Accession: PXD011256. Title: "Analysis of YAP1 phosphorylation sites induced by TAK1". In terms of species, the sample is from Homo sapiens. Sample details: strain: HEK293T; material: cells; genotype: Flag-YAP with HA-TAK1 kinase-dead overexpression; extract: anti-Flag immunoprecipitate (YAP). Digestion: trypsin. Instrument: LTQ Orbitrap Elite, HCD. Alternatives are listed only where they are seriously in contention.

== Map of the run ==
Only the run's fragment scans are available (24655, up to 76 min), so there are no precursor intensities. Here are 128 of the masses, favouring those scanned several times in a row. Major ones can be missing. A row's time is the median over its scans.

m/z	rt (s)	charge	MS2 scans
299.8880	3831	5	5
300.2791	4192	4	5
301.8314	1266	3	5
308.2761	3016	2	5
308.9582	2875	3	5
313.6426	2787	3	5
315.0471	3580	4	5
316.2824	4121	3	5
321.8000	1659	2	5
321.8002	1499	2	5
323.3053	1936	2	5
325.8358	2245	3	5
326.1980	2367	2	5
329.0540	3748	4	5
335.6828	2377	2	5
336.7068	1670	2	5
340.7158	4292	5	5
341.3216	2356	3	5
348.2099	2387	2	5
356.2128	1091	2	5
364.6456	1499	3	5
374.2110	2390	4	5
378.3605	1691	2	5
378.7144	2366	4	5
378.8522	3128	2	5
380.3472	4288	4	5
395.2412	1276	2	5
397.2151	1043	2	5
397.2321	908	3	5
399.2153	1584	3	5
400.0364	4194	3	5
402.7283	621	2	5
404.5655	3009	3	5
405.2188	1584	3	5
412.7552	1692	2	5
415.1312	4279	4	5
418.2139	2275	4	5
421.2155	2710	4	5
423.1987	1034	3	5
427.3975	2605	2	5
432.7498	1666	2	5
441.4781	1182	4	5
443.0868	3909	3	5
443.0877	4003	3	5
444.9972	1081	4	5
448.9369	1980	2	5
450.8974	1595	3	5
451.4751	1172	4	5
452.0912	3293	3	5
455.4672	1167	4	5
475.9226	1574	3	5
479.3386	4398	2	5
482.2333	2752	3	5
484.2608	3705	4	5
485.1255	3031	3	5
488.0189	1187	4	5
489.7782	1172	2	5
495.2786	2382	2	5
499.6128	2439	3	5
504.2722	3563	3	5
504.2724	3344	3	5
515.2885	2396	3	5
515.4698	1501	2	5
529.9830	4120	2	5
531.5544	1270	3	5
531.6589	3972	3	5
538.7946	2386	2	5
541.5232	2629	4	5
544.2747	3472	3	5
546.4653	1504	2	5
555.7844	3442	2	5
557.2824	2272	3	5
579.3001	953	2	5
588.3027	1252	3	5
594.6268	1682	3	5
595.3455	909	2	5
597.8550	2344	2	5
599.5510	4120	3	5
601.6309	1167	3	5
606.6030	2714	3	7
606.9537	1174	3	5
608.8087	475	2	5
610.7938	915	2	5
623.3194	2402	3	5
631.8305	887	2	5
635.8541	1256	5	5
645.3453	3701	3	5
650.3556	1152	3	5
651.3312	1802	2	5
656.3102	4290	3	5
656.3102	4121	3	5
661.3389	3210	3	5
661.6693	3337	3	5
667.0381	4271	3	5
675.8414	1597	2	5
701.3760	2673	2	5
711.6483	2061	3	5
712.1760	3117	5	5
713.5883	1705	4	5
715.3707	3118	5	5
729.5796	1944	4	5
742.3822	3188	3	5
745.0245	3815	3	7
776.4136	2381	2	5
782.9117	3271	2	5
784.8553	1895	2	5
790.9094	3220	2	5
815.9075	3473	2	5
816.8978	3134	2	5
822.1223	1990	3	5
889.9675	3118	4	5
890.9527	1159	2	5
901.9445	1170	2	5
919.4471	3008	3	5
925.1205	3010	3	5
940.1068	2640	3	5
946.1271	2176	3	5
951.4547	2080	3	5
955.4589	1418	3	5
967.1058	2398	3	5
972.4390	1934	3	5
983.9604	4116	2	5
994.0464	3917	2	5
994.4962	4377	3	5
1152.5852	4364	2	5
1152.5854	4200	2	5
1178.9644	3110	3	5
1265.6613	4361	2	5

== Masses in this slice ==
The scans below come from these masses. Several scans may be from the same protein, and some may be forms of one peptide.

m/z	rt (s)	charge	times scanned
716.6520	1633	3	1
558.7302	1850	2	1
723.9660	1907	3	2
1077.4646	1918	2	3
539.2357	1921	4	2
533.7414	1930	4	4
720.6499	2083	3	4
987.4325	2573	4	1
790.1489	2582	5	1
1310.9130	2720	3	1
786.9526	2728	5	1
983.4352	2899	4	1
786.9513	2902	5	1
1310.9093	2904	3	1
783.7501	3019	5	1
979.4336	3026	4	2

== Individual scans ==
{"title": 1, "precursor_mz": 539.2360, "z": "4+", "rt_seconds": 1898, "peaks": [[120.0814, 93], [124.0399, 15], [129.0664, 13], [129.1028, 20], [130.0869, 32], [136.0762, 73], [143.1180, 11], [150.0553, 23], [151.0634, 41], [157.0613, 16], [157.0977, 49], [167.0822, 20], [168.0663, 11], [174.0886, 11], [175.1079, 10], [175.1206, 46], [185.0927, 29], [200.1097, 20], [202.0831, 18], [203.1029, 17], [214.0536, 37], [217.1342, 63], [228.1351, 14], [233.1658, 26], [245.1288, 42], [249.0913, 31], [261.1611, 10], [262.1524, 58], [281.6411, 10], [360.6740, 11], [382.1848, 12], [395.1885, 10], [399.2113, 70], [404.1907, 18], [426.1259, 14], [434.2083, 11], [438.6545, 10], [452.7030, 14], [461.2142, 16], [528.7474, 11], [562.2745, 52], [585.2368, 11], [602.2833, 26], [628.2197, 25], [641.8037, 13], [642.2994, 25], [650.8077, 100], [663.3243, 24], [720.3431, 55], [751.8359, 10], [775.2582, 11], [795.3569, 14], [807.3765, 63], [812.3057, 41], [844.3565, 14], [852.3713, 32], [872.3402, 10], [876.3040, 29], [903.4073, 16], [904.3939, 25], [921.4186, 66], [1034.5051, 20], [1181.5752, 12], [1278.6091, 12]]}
Labelled peaks:
* 120.0814 = F immonium
* 136.0762 = Y immonium
* 399.2113 = y3
* 921.4186 = y8
* 807.3765 = y7
* 262.1524 = y2
* 720.3431 = y6
* 562.2745 = y4
* 175.1206 = y1
* 245.1288 = y2-17
* 812.3057 = b8-64
* 852.3713 = y15^2
* 249.0913 = b2
* 185.0927 = b2-64
* 876.3040 = b8
* 233.1658 = internal FL-28
* 904.3939 = y8-17
* 663.3243 = y5
* 1034.5051 = y9
* 200.1097 = y3^2
* 404.1907 = y7^2
* 202.0831 = internal NS
* 203.1029 = internal TT
* 903.4073 = y8-18
* 461.2142 = y8^2
* 795.3569 = y14^2
* 452.7030 = y8-17^2
* 228.1351 = internal LN
* 426.1259 = internal NSSD[+21.9819]
* 382.1848 = y3-17
* 1181.5752 = y10
* 360.6740 = y6^2
* 174.0886 = internal NS-28
* 261.1611 = internal FL
* 281.6411 = y4^2
* 395.1885 = y7-18^2
* 751.8359 = y13^2
* 175.1079 = internal TT-28
Matches:
  TM[+15.9949]TTNSSDPFLNSGTYHSR + a sodium ion in place of a proton (+21.982 Da) (site open) | 90%
From: Transcriptional coactivator YAP1 (YAP1, P46937)

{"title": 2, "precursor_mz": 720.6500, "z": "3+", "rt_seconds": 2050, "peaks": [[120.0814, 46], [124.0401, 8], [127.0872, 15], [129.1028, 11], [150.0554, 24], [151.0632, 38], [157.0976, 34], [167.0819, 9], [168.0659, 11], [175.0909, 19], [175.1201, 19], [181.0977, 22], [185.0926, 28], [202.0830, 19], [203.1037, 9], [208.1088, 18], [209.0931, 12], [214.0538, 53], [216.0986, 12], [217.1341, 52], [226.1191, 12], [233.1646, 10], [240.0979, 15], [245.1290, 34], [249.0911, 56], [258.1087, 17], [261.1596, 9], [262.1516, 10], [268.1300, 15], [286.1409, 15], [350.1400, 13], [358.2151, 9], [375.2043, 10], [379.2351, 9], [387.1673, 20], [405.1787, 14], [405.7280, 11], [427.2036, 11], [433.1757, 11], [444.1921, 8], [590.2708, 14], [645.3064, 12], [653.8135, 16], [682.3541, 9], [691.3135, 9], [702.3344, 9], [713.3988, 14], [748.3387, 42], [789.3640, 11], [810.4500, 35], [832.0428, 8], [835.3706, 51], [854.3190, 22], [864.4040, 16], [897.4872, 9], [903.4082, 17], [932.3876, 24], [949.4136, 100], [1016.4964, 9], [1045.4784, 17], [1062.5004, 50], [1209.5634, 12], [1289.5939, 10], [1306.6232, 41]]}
Labelled peaks:
* 949.4136 = y8
* 249.0911 = b2
* 217.1341 = internal PF-28
* 835.3706 = y7
* 1062.5004 = y9
* 120.0814 = F immonium
* 748.3387 = y6
* 1306.6232 = y11
* 245.1290 = internal PF
* 185.0926 = b2-64
* 932.3876 = y8-17
* 854.3190 = b8
* 175.1201 = y1
* 202.0830 = internal NS
* 1045.4784 = y9-17
* 653.8135 = y11^2
* 286.1409 = b3-64
* 590.2708 = y4
* 350.1400 = b3
* 1209.5634 = y10
* 216.0986 = internal TN
* 645.3064 = y11-17^2
* 433.1757 = b4-18
* 789.3640 = y14-18^2
* 427.2036 = y3
* 1289.5939 = y11-17
* 233.1646 = internal FL-28
* 375.2043 = internal FLN
* 203.1037 = internal TT
* 691.3135 = y5
* 261.1596 = internal FL
* 358.2151 = internal PFL
Matches:
  TM[+15.9949]TTNSSDPFLNSGTYHS[+27.9949]R | 70%
  something unlisted | 30%
From: Transcriptional coactivator YAP1 (YAP1, P46937), if the peptide is right

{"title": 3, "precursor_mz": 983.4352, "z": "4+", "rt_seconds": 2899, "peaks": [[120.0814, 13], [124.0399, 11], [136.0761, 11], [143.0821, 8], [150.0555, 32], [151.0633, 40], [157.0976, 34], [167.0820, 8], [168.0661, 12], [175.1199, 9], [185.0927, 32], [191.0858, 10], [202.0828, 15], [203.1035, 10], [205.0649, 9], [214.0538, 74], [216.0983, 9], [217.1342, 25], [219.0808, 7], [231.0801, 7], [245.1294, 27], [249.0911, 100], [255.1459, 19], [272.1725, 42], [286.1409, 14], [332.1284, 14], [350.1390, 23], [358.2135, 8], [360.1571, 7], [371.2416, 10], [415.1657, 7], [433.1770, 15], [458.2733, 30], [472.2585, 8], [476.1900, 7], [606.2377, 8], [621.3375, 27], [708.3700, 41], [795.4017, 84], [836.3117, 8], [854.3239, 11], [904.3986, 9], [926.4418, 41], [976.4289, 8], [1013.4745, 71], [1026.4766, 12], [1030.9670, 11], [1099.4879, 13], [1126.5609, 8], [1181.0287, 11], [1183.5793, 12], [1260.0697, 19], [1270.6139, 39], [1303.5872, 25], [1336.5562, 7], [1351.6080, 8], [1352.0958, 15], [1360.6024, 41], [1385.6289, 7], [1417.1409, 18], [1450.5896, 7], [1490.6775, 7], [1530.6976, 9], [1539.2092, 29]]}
Labelled peaks:
* 249.0911 = b2
* 795.4017 = y7
* 1013.4745 = y9
* 272.1725 = y2
* 1360.6024 = y25^2
* 708.3700 = y6
* 926.4418 = y8
* 1270.6139 = y12
* 185.0927 = b2-64
* 458.2733 = y4
* 1539.2092 = y28^2
* 621.3375 = y5
* 245.1294 = internal PF
* 217.1342 = internal PF-28
* 1303.5872 = y24^2
* 350.1390 = b3
* 255.1459 = y2-17
* 1260.0697 = y23^2
* 1417.1409 = y26^2
* 433.1770 = b4-18
* 1352.0958 = y25-17^2
* 202.0828 = internal NS
* 332.1284 = b3-18
* 286.1409 = b3-64
* 1099.4879 = y20^2
* 120.0814 = F immonium
* 1183.5793 = y11
* 1026.4766 = y28^3
* 854.3239 = b8
* 1030.9670 = y19^2
* 136.0761 = Y immonium
* 1181.0287 = y21^2
* 371.2416 = y3
* 203.1035 = internal TT
* 191.0858 = internal SM-28
* 1530.6976 = y28-17^2
* 216.0983 = internal TN
* 175.1199 = y1
* 836.3117 = b8-18
* 472.2585 = internal PFLN
* 358.2135 = internal PFL
* 1126.5609 = y10
* 1490.6775 = y27^2
* 1385.6289 = y13
* 231.0801 = b2-18
* 360.1571 = internal DPF
* 219.0808 = internal SM
Matches:
  TM[+15.9949]TTNSSDPFLNSGTYHSRDESTDSGLSMSSYSVPR | 99%
From: Transcriptional coactivator YAP1 (YAP1, P46937)

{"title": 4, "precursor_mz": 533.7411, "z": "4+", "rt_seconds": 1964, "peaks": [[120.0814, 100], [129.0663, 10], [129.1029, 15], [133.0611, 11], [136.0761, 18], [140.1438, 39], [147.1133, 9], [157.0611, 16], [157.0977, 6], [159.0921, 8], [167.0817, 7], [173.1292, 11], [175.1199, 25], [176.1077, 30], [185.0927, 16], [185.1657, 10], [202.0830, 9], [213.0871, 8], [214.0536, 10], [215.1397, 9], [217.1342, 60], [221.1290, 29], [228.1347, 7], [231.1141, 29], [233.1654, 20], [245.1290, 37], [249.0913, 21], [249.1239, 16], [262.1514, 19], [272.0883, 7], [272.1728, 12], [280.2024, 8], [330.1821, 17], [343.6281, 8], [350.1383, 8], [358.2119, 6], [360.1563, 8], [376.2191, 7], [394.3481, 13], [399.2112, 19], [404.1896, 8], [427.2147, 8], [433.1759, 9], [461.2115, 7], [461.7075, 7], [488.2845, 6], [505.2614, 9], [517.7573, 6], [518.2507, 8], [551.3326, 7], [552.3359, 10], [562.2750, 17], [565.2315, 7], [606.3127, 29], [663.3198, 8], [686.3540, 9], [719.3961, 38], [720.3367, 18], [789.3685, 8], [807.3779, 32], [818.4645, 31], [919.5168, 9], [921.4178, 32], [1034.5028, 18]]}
Compared with scan 1, this peptide measures about 21.98 Da lighter. Shared peaks include that scan's y4, y5, y6, y7, y7^2, y8, y8^2 and y9.
Labelled peaks:
* 120.0814 = F immonium
* 245.1290 = y2-17
* 921.4178 = y8
* 807.3779 = y7
* 175.1199 = y1
* 249.0913 = b2
* 399.2112 = y3
* 262.1514 = y2
* 1034.5028 = y9
* 720.3367 = y6
* 136.0761 = Y immonium
* 562.2750 = y4
* 185.0927 = b2-64
* 433.1759 = b4-18
* 404.1896 = y7^2
* 360.1563 = internal DPF
* 663.3198 = y5
* 789.3685 = y7-18
* 350.1383 = b3
* 461.2115 = y8^2
* 565.2315 = b5
* 358.2119 = internal PFL
* 517.7573 = y9^2
Matches:
  TM[+15.9949]TTNSSDPFLNSGTYHSR | 99%
From: Transcriptional coactivator YAP1 (YAP1, P46937)

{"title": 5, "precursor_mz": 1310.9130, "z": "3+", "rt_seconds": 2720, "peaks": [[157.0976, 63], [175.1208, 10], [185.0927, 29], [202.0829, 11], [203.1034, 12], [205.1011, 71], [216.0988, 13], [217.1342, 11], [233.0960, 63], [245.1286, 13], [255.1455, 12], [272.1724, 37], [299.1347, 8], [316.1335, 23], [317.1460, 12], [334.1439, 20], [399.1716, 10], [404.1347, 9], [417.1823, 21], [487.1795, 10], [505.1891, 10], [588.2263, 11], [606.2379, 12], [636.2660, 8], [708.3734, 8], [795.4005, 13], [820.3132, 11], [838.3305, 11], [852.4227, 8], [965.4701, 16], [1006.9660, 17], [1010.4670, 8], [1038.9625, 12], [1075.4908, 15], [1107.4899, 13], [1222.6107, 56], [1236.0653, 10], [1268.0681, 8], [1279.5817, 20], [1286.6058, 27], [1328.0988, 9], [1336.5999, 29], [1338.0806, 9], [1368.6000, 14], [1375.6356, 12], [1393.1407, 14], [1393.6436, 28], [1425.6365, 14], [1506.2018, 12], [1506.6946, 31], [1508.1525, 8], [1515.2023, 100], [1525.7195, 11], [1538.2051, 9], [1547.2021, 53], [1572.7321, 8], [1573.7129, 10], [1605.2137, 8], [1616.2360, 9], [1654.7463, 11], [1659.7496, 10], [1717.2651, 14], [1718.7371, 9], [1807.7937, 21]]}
Same neutral mass as scan 3, in a different charge state, but 3 min earlier. A modification may sit on another residue here, which would move the fragments between the two sites. Shared peaks include scan 3's y1, y2, y6 and y7.
Labelled peaks:
* 1515.2023 = y28-64^2
* 205.1011 = a2
* 233.0960 = b2
* 1222.6107 = y12-64
* 1547.2021 = y28^2
* 272.1724 = y2
* 1336.5999 = y25-64^2
* 1286.6058 = y12
* 316.1335 = b3-18
* 417.1823 = b4-18
* 334.1439 = b3
* 1006.9660 = y19-64^2
* 965.4701 = y9-64
* 1075.4908 = y20-64^2
* 1368.6000 = y25^2
* 1107.4899 = y20^2
* 795.4005 = y7
* 317.1460 = internal TTN
* 255.1455 = y2-17
* 1038.9625 = y19^2
* 838.3305 = b8
* 820.3132 = b8-18
* 1525.7195 = y15-64
* 1236.0653 = y23-64^2
* 175.1208 = y1
* 1538.2051 = y28-18^2
* 1718.7371 = y16
* 1268.0681 = y23^2
* 299.1347 = internal TTN-18
* 708.3734 = y6
* 636.2660 = b6
Matches:
  TMTTNSSDPFLNSGTYHSRDESTDSGLSM[+15.9949]SSYSVPR | 90%
From: Transcriptional coactivator YAP1 (YAP1, P46937)

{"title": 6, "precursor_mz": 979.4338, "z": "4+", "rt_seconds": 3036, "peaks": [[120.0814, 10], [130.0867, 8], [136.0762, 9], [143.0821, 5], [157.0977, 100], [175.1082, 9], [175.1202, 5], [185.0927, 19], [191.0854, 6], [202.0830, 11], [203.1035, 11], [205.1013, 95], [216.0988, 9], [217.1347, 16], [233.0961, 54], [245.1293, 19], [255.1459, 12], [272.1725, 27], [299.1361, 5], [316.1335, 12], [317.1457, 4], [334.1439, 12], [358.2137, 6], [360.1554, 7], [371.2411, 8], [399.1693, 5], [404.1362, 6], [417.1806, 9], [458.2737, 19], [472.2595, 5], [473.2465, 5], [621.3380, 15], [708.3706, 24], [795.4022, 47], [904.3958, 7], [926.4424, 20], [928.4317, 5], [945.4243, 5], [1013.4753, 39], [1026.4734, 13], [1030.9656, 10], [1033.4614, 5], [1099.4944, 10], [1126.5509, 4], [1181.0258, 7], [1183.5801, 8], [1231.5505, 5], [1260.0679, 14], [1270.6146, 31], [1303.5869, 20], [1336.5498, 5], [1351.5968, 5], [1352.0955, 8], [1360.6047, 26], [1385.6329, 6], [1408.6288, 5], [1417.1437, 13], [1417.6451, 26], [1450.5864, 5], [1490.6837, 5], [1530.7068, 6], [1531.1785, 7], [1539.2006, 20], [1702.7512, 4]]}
Compared with scan 3, this peptide measures about 16.01 Da lighter. Recurring here: that scan's y21^2, y23^2, y24^2, y25^2, y26^2, y27^2, y28^2 and y28^3.
Labelled peaks:
* 205.1013 = a2
* 233.0961 = b2
* 795.4022 = y7
* 1013.4753 = y9
* 1270.6146 = y12
* 272.1725 = y2
* 1360.6047 = y25^2
* 1417.6451 = y26^2 M+1
* 708.3706 = y6
* 1303.5869 = y24^2
* 926.4424 = y8
* 1539.2006 = y28^2
* 245.1293 = internal PF
* 185.0927 = internal TT-18
* 458.2737 = y4
* 217.1347 = internal PF-28
* 621.3380 = y5
* 1260.0679 = y23^2
* 1417.1437 = y26^2
* 1026.4734 = y28^3
* 316.1335 = b3-18
* 334.1439 = b3
* 255.1459 = y2-17
* 202.0830 = internal NS
* 203.1035 = internal TT
* 120.0814 = F immonium
* 1099.4944 = y20^2
* 1030.9656 = y19^2
* 417.1806 = b4-18
* 216.0988 = internal TN
* 136.0762 = Y immonium
* 175.1082 = internal TT-28
* 1352.0955 = y25-17^2
* 1183.5801 = y11
* 371.2411 = y3
* 360.1554 = internal DPF
* 1181.0258 = y21^2
* 358.2137 = internal PFL
* 1385.6329 = y13
* 299.1361 = internal TTN-18
* 1490.6837 = y27^2
* 472.2595 = internal PFLN
* 175.1202 = y1
* 1408.6288 = y26-17^2
* 1351.5968 = y25-18^2
* 1231.5505 = y22^2
* 1126.5509 = y10
* 1702.7512 = y16
* 317.1457 = internal TTN
Matches:
  TMTTNSSDPFLNSGTYHSRDESTDSGLSMSSYSVPR | 99%
From: Transcriptional coactivator YAP1 (YAP1, P46937)

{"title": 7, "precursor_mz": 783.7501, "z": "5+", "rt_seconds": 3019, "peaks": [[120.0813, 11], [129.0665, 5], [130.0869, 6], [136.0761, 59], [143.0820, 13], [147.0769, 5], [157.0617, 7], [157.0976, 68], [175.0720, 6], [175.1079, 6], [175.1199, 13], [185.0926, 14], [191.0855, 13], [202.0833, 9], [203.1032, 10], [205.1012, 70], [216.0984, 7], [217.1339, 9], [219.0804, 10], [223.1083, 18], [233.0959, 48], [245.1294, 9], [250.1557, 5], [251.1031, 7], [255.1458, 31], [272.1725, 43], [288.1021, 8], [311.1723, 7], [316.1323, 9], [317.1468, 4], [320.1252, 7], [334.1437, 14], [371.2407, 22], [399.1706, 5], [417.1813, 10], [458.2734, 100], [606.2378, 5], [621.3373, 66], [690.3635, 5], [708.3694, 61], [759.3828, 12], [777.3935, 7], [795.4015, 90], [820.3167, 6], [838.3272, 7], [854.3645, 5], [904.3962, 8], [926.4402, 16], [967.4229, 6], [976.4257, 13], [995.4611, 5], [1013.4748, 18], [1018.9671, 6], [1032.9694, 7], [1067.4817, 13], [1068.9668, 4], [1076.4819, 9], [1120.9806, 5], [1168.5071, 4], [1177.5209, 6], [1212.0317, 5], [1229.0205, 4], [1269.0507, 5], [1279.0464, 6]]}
Same neutral mass as scan 6, at another charge and at about the same time. Shared peaks include that scan's y2, y3, y4, y5, y6, y7, y8 and y9.
Labelled peaks:
* 458.2734 = y4
* 795.4015 = y7
* 205.1012 = a2
* 621.3373 = y5
* 708.3694 = y6
* 136.0761 = Y immonium
* 233.0959 = b2
* 272.1725 = y2
* 255.1458 = y2-17
* 371.2407 = y3
* 223.1083 = internal SY-28
* 1013.4748 = y9
* 926.4402 = y8
* 334.1437 = b3
* 185.0926 = internal TT-18
* 191.0855 = internal SM-28
* 175.1199 = y1
* 120.0813 = F immonium
* 417.1813 = b4-18
* 219.0804 = internal SM
* 203.1032 = internal TT
* 217.1339 = internal PF-28
* 245.1294 = internal PF
* 316.1323 = b3-18
* 202.0833 = internal NS
* 838.3272 = b8
* 777.3935 = y7-18
* 311.1723 = y5^2
* 251.1031 = internal SY
* 216.0984 = internal TN
* 157.0617 = internal SS-18
* 175.1079 = internal TT-28
* 1177.5209 = b11-18
* 820.3167 = b8-18
* 175.0720 = internal SS
* 995.4611 = y9-18
* 147.0769 = internal SS-28
* 690.3635 = y6-18
* 317.1468 = internal TTN
Matches:
  TMTTNSSDPFLNSGTYHSRDESTDSGLSMSSYSVPR | 90%
From: Transcriptional coactivator YAP1 (YAP1, P46937)

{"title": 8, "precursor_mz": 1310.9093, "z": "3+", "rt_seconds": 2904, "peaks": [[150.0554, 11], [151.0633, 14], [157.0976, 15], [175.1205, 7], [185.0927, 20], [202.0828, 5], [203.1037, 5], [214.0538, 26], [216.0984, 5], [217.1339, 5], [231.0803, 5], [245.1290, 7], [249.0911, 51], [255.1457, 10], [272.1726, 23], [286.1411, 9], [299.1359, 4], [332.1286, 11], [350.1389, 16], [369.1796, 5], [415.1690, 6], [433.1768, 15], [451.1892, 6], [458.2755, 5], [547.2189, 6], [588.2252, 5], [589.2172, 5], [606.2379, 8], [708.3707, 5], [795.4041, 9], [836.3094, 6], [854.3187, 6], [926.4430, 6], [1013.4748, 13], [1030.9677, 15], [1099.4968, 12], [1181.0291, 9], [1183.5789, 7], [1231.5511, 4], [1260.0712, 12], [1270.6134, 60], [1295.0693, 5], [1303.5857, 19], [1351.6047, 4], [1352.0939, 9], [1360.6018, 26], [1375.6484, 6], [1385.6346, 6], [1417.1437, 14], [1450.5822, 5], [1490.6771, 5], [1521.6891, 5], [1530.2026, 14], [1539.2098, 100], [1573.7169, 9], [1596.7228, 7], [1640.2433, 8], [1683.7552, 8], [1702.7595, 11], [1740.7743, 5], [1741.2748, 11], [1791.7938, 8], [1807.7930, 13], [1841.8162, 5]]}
Same neutral mass as scan 3, at another charge and at about the same time. The peaks in common include scan 3's y20^2, y21^2, y23^2, y24^2, y25^2, y26^2, y27^2 and y28^2.
Labelled peaks:
* 1539.2098 = y28^2
* 1270.6134 = y12
* 249.0911 = b2
* 1360.6018 = y25^2
* 272.1726 = y2
* 185.0927 = b2-64
* 1303.5857 = y24^2
* 350.1389 = b3
* 1030.9677 = y19^2
* 433.1768 = b4-18
* 1417.1437 = y26^2
* 1530.2026 = y28-18^2
* 1013.4748 = y9
* 1099.4968 = y20^2
* 1260.0712 = y23^2
* 1702.7595 = y16
* 332.1286 = b3-18
* 1741.2748 = y32^2 M+1
* 255.1457 = y2-17
* 1352.0939 = y25-17^2
* 286.1411 = b3-64
* 1181.0291 = y21^2
* 1573.7169 = y15
* 795.4041 = y7
* 1683.7552 = y31^2
* 1640.2433 = y30^2
* 1183.5789 = y11
* 175.1205 = y1
* 1596.7228 = y29^2
* 245.1290 = internal PF
* 854.3187 = b8
* 926.4430 = y8
* 1385.6346 = y13
* 547.2189 = b5-18
* 836.3094 = b8-18
* 451.1892 = b4
* 708.3707 = y6
* 216.0984 = internal TN
* 458.2755 = y4
* 1490.6771 = y27^2
* 202.0828 = internal NS
* 1841.8162 = y34^2
* 1295.0693 = y24-17^2
* 217.1339 = internal PF-28
* 231.0803 = b2-18
* 1740.7743 = y32^2
* 203.1037 = internal TT
* 1231.5511 = y22^2
* 1351.6047 = y25-18^2
Matches:
  TM[+15.9949]TTNSSDPFLNSGTYHSRDESTDSGLSMSSYSVPR | 99%
From: Transcriptional coactivator YAP1 (YAP1, P46937)

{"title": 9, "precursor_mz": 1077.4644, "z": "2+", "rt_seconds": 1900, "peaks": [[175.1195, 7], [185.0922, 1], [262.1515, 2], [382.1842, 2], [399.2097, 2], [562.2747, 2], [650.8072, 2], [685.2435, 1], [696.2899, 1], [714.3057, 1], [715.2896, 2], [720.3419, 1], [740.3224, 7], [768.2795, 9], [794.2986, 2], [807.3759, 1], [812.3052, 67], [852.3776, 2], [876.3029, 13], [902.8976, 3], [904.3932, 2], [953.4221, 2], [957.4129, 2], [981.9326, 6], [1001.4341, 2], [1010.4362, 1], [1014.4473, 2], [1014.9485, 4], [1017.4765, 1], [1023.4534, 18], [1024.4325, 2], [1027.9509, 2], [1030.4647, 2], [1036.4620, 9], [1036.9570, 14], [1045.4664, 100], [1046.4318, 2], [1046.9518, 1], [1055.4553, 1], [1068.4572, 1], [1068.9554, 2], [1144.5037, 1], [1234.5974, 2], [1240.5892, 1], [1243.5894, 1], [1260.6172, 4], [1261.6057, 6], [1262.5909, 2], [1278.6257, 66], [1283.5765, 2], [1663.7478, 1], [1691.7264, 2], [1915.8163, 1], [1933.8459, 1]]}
The same neutral mass as scan 1, at another charge and at about the same time. The peaks in common include scan 1's b8, y1, y2, y3, y4, y6, y7 and y15^2.
Labelled peaks:
* 1045.4664 = parent-64^2
* 812.3052 = b8-64
* 1278.6257 = y11
* 876.3029 = b8
* 175.1195 = y1
* 1261.6057 = y11-17
* 1260.6172 = y11-18
* 902.8976 = y16^2
* 1068.9554 = parent-17^2
* 852.3776 = y15^2
* 382.1842 = y3-17
* 262.1515 = y2
* 953.4221 = y17^2
* 1691.7264 = b16-64
* 562.2747 = y4
* 399.2097 = y3
* 904.3932 = y8-17
* 720.3419 = y6
* 807.3759 = y7
* 185.0922 = b2-64
* 1017.4765 = y9-17
* 1915.8163 = b18-64
* 1068.4572 = parent-18^2
Matches:
  TM[+15.9949]TTNSSDPFLNSGTYHSR, carrying a sodium ion in place of a proton (+21.982 Da) at an undetermined site | 90%
From: Transcriptional coactivator YAP1 (YAP1, P46937)

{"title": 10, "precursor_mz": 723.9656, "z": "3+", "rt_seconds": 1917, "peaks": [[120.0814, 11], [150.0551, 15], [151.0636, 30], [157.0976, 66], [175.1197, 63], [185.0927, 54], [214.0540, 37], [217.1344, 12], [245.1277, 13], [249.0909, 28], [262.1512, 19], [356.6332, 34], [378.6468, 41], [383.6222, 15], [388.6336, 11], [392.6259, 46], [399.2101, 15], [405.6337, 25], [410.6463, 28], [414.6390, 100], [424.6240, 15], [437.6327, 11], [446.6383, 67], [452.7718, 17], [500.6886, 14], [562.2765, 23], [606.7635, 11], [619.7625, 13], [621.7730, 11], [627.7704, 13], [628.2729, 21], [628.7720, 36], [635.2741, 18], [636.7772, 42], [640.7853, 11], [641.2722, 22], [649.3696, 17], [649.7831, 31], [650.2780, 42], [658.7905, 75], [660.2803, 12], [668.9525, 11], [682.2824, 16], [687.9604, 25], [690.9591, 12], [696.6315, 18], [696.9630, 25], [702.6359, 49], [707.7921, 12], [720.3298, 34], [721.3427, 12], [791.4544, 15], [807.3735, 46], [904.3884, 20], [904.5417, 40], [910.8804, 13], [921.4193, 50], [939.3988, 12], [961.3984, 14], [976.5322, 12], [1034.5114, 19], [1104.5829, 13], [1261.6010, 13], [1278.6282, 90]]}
Compared with scan 4, the neutral mass is about 37.94 Da heavier. Shared peaks include that scan's b2, y1, y2, y3, y4, y7, y8 and y9.
Labelled peaks:
* 1278.6282 = y11
* 175.1197 = y1
* 185.0927 = b2-64
* 921.4193 = y8
* 702.6359 = parent-64^3
* 807.3735 = y7
* 249.0909 = b2
* 562.2765 = y4
* 641.2722 = y17^3
* 904.3884 = y8-17
* 1034.5114 = y9
* 262.1512 = y2
* 399.2101 = y3
* 961.3984 = y17^2
* 910.8804 = y16^2
* 245.1277 = y2-17
* 1261.6010 = y11-17
* 707.7921 = y12-17^2
* 120.0814 = F immonium
Matches:
  TM[+15.9949]TTNSSDPFLNSGTYHSR with a calcium ion in place of two protons (+37.947 Da); the site is not settled | 90%
From: Transcriptional coactivator YAP1 (YAP1, P46937)

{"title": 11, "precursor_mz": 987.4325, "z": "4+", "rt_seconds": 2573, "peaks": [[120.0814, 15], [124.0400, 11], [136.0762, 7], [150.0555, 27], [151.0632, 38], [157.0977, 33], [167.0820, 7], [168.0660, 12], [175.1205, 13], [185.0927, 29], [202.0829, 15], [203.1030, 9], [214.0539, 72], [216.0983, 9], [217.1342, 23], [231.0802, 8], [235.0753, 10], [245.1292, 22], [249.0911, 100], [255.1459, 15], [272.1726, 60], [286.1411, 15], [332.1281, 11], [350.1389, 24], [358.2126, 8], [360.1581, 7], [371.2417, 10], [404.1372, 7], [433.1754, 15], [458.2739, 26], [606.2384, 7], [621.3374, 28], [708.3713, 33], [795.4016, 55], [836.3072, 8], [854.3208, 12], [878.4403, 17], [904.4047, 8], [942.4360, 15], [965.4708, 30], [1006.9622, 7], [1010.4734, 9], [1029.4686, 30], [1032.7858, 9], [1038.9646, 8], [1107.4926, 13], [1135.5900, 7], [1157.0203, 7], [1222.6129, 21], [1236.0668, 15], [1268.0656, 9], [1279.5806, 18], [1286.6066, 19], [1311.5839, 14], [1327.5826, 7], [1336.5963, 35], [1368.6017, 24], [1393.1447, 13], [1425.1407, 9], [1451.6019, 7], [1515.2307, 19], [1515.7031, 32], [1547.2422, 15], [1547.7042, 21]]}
Compared with scan 5, this peptide measures about 15.98 Da heavier. Recurring here: that scan's y2, y6, y7, y12, y19^2, y20^2, y23^2 and y25^2. Moved by the same mass: that scan's b8 to 854.3208.
Labelled peaks:
* 249.0911 = b2
* 272.1726 = y2
* 795.4016 = y7
* 1336.5963 = y25-64^2
* 708.3713 = y6
* 965.4708 = y9-64
* 1029.4686 = y9
* 185.0927 = b2-64
* 621.3374 = y5
* 458.2739 = y4
* 350.1389 = b3
* 1368.6017 = y25^2
* 217.1342 = internal PF-28
* 245.1292 = internal PF
* 1222.6129 = y12-64
* 1286.6066 = y12
* 1279.5806 = y24-64^2
* 878.4403 = y8-64
* 286.1411 = b3-64
* 120.0814 = F immonium
* 1236.0668 = y23-64^2
* 202.0829 = internal NS
* 255.1459 = y2-17
* 433.1754 = b4-18
* 942.4360 = y8
* 1311.5839 = y24^2
* 1393.1447 = y26-64^2
* 1107.4926 = y20^2
* 175.1205 = y1
* 854.3208 = b8
* 332.1281 = b3-18
* 371.2417 = y3
* 235.0753 = internal SM[+15.9949]
* 203.1030 = internal TT
* 216.0983 = internal TN
* 1268.0656 = y23^2
* 1425.1407 = y26^2
* 1038.9646 = y19^2
* 836.3072 = b8-18
* 231.0802 = b2-18
* 358.2126 = internal PFL
* 360.1581 = internal DPF
* 136.0762 = Y immonium
* 1006.9622 = y19-64^2
Matches:
  TM[+15.9949]TTNSSDPFLNSGTYHSRDESTDSGLSM[+15.9949]SSYSVPR | 99%
From: Transcriptional coactivator YAP1 (YAP1, P46937)

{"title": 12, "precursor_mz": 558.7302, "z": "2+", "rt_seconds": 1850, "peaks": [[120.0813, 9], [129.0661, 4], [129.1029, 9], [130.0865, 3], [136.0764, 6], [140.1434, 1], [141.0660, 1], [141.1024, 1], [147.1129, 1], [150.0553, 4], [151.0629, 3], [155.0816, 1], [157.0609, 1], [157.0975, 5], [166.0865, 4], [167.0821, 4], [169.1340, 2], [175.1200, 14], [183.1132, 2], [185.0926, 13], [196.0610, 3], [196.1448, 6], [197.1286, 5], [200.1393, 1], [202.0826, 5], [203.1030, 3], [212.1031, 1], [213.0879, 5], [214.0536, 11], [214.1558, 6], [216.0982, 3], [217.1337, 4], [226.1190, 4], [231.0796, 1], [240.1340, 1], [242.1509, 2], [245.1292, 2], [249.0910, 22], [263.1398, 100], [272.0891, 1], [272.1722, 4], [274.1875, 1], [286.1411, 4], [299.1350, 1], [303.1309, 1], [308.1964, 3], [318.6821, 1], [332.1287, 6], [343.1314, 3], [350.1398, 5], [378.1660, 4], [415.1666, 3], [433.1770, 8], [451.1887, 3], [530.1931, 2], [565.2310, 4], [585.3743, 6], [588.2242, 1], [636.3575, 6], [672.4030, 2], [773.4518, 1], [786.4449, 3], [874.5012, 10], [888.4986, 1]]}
Relative to scan 4, the neutral mass is about 1015.49 Da lighter. Recurring here: that scan's b2, b3 and b5.
Labelled peaks:
* 263.1398 = y2
* 249.0910 = b2
* 185.0926 = b2-64
* 120.0813 = F immonium
* 433.1770 = b4-18
* 332.1287 = b3-18
* 350.1398 = b3
* 202.0826 = internal NS
* 213.0879 = internal DP
* 378.1660 = y3
* 166.0865 = y1
* 286.1411 = b3-64
* 565.2310 = b5
* 216.0982 = internal TN
* 203.1030 = internal TT
* 451.1887 = b4
* 245.1292 = y2-18
* 303.1309 = internal TNS
* 231.0796 = b2-18
Matches:
  TM[+15.9949]TTNSSDPF | 99%
From: Transcriptional coactivator YAP1 (YAP1, P46937)

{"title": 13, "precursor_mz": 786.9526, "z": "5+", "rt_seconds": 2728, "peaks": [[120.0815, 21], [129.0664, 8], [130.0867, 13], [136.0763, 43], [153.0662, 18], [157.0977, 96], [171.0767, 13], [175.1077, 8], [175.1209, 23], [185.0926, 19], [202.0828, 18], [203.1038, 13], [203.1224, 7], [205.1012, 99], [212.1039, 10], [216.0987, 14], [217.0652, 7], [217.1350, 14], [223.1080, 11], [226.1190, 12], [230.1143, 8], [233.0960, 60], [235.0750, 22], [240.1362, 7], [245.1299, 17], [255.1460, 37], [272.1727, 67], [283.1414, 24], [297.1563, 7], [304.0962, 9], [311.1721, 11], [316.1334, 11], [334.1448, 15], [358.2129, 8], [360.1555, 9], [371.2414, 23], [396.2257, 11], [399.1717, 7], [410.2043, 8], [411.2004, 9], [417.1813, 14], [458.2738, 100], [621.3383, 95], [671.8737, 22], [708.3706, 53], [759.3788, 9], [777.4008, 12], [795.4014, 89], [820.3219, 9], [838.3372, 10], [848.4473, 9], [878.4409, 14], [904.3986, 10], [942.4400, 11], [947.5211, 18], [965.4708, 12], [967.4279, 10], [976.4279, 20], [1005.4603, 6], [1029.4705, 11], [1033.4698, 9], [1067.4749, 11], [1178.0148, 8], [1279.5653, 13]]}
Same neutral mass as scan 5, in a different charge state and at about the same time. The peaks in common include that scan's b2, b3, y1, y2, y6 and y7.
Labelled peaks:
* 458.2738 = y4
* 205.1012 = a2
* 621.3383 = y5
* 795.4014 = y7
* 272.1727 = y2
* 233.0960 = b2
* 708.3706 = y6
* 136.0763 = Y immonium
* 255.1460 = y2-17
* 371.2414 = y3
* 175.1209 = y1
* 235.0750 = internal SM[+15.9949]
* 120.0815 = F immonium
* 185.0926 = internal TT-18
* 202.0828 = internal NS
* 245.1299 = internal PF
* 334.1448 = b3
* 417.1813 = b4-18
* 217.1350 = internal PF-28
* 216.0987 = internal TN
* 878.4409 = y8-64
* 203.1038 = internal TT
* 965.4708 = y9-64
* 316.1334 = b3-18
* 1029.4705 = y9
* 942.4400 = y8
* 311.1721 = y5^2
* 820.3219 = b8-18
* 360.1555 = internal DPF
* 175.1077 = internal TT-28
* 358.2129 = internal PFL
* 217.0652 = internal SM[+15.9949]-18
Matches:
  TMTTNSSDPFLNSGTYHSRDESTDSGLSM[+15.9949]SSYSVPR | 90%
From: Transcriptional coactivator YAP1 (YAP1, P46937)

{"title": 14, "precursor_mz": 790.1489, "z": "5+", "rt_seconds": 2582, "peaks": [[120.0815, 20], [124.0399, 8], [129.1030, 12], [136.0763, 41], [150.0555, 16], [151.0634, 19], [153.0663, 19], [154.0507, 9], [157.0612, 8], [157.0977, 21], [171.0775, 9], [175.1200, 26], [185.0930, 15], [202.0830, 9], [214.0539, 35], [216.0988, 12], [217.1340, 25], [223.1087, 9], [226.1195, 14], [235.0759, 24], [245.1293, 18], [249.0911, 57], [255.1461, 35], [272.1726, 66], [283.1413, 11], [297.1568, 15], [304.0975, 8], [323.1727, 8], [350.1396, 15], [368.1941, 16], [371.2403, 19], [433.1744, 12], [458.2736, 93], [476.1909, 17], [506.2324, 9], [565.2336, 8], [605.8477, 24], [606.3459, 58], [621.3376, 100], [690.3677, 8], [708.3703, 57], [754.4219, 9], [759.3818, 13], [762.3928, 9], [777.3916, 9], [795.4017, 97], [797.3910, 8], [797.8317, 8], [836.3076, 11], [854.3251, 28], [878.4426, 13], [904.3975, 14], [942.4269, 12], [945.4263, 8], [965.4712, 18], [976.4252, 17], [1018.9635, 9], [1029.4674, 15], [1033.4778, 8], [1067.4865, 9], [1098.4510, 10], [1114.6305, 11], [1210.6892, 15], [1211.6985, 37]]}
Same neutral mass as scan 11, in a different charge state and at about the same time. The peaks in common include scan 11's y2, y3, y4, y5, y6, y7, y8 and y9.
Labelled peaks:
* 621.3376 = y5
* 795.4017 = y7
* 458.2736 = y4
* 272.1726 = y2
* 249.0911 = b2
* 708.3703 = y6
* 136.0763 = Y immonium
* 255.1461 = y2-17
* 854.3251 = b8
* 175.1200 = y1
* 217.1340 = internal PF-28
* 235.0759 = internal SM[+15.9949]
* 120.0815 = F immonium
* 371.2403 = y3
* 245.1293 = internal PF
* 965.4712 = y9-64
* 185.0930 = b2-64
* 1029.4674 = y9
* 350.1396 = b3
* 878.4426 = y8-64
* 942.4269 = y8
* 433.1744 = b4-18
* 216.0988 = internal TN
* 836.3076 = b8-18
* 1098.4510 = b10
* 202.0830 = internal NS
* 777.3916 = y7-18
* 506.2324 = y9-18^2
* 565.2336 = b5
* 690.3677 = y6-18
Matches:
  TM[+15.9949]TTNSSDPFLNSGTYHSRDESTDSGLSM[+15.9949]SSYSVPR | 90%
From: Transcriptional coactivator YAP1 (YAP1, P46937)

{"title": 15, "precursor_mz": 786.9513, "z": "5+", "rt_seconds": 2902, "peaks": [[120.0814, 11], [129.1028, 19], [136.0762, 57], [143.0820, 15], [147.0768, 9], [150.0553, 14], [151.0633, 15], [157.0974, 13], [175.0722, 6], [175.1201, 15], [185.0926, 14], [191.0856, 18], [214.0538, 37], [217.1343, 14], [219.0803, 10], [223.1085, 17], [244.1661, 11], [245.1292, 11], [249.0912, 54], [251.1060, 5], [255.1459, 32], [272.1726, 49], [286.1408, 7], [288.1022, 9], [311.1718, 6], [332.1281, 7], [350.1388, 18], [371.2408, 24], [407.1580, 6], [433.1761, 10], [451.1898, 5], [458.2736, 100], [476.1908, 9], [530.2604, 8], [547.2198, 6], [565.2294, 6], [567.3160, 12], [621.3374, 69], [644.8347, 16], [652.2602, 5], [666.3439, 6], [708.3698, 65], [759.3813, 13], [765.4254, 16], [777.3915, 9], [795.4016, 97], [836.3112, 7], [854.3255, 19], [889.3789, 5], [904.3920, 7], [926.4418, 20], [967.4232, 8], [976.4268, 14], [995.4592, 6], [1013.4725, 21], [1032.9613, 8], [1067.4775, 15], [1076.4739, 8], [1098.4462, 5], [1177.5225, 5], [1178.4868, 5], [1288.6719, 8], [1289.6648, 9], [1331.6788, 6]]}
The same neutral mass as scan 5, in a different charge state, but 3 min later. A modification may sit on another residue here, which would move the fragments between the two sites. Recurring here: that scan's y1, y2, y6 and y7.
Labelled peaks:
* 458.2736 = y4
* 795.4016 = y7
* 621.3374 = y5
* 708.3698 = y6
* 136.0762 = Y immonium
* 249.0912 = b2
* 272.1726 = y2
* 255.1459 = y2-17
* 371.2408 = y3
* 1013.4725 = y9
* 926.4418 = y8
* 854.3255 = b8
* 191.0856 = internal SM-28
* 350.1388 = b3
* 175.1201 = y1
* 185.0926 = b2-64
* 217.1343 = internal PF-28
* 245.1292 = internal PF
* 120.0814 = F immonium
* 433.1761 = b4-18
* 219.0803 = internal SM
* 147.0768 = internal SS-28
* 777.3915 = y7-18
* 836.3112 = b8-18
* 286.1408 = b3-64
* 332.1281 = b3-18
* 311.1718 = y5^2
* 565.2294 = b5
* 175.0722 = internal SS
* 995.4592 = y9-18
* 547.2198 = b5-18
* 451.1898 = b4
* 652.2602 = b6
* 1098.4462 = b10
Matches:
  TM[+15.9949]TTNSSDPFLNSGTYHSRDESTDSGLSMSSYSVPR | 90%
From: Transcriptional coactivator YAP1 (YAP1, P46937)

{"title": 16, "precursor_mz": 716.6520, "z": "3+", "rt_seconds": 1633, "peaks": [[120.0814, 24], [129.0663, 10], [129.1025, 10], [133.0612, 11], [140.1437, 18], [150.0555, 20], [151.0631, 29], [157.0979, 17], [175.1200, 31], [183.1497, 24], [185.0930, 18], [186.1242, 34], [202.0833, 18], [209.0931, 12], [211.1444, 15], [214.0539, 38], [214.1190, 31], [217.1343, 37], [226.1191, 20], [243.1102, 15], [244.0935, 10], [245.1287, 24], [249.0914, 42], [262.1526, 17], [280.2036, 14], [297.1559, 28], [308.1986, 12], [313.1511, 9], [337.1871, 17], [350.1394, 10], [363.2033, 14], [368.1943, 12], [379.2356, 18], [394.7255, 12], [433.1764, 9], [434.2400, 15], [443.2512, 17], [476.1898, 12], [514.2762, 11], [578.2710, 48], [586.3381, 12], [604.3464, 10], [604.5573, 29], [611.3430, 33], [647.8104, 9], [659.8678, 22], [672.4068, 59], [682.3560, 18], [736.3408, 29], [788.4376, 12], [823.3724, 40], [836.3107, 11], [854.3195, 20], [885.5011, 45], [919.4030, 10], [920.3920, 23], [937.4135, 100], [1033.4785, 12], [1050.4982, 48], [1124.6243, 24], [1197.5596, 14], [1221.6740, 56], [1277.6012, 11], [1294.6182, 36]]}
Compared with scan 4, this peptide measures about 16.00 Da heavier. The peaks in common include scan 4's b2, b3, y1 and y2. Shifted by that mass: scan 4's y4 to 578.2710, y6 to 736.3408, y7 to 823.3724, y8 to 937.4135, y9 to 1050.4982.
Labelled peaks:
* 937.4135 = y8
* 1050.4982 = y9
* 578.2710 = y4
* 249.0914 = b2
* 823.3724 = y7
* 1294.6182 = y11
* 175.1200 = y1
* 736.3408 = y6
* 120.0814 = F immonium
* 245.1287 = y2-17
* 920.3920 = y8-17
* 854.3195 = b8
* 185.0930 = b2-64
* 262.1526 = y2
* 1197.5596 = y10
* 1033.4785 = y9-17
* 836.3107 = b8-18
* 1277.6012 = y11-17
* 350.1394 = b3
* 919.4030 = y8-18
* 647.8104 = y11^2
* 433.1764 = b4-18
Matches:
  TM[+15.9949]TTNSSDPFLNSGTYH[+15.9949]SR | 75%
  something unlisted | 25%
From: Transcriptional coactivator YAP1 (YAP1, P46937), if the peptide is right

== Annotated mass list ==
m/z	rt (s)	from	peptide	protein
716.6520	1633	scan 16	TM[+15.9949]TTNSSDPFLNSGTYH[+15.9949]SR (uncertain)	YAP1, if the peptide is right
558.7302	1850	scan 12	TM[+15.9949]TTNSSDPF	YAP1
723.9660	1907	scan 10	TM[+15.9949]TTNSSDPFLNSGTYHSR + a calcium ion in place of two protons (+37.947 Da) (site open)	YAP1
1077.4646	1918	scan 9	TM[+15.9949]TTNSSDPFLNSGTYHSR with a sodium ion in place of a proton (+21.982 Da) (unlocalised)	YAP1
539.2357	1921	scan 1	TM[+15.9949]TTNSSDPFLNSGTYHSR with a sodium ion in place of a proton (+21.982 Da); the site is not settled	YAP1
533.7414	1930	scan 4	TM[+15.9949]TTNSSDPFLNSGTYHSR	YAP1
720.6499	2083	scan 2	TM[+15.9949]TTNSSDPFLNSGTYHS[+27.9949]R (uncertain)	YAP1, if the peptide is right
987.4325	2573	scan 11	TM[+15.9949]TTNSSDPFLNSGTYHSRDESTDSGLSM[+15.9949]SSYSVPR	YAP1
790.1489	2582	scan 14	TM[+15.9949]TTNSSDPFLNSGTYHSRDESTDSGLSM[+15.9949]SSYSVPR	YAP1
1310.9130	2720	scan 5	TMTTNSSDPFLNSGTYHSRDESTDSGLSM[+15.9949]SSYSVPR	YAP1
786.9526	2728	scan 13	TMTTNSSDPFLNSGTYHSRDESTDSGLSM[+15.9949]SSYSVPR	YAP1
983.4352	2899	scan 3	TM[+15.9949]TTNSSDPFLNSGTYHSRDESTDSGLSMSSYSVPR	YAP1
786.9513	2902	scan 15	TM[+15.9949]TTNSSDPFLNSGTYHSRDESTDSGLSMSSYSVPR	YAP1
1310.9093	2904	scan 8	TM[+15.9949]TTNSSDPFLNSGTYHSRDESTDSGLSMSSYSVPR	YAP1
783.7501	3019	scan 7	TMTTNSSDPFLNSGTYHSRDESTDSGLSMSSYSVPR	YAP1
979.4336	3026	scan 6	TMTTNSSDPFLNSGTYHSRDESTDSGLSMSSYSVPR	YAP1

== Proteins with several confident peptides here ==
- Scans 1, 3, 4, 5, 6, 7, 8, 9, 10, 11, 12, 13, 14 and 15: 3 peptides of Transcriptional coactivator YAP1 (YAP1, P46937). These scans cover residues 376-411 of its 504 residues. Scans 2 and 16 may belong here too.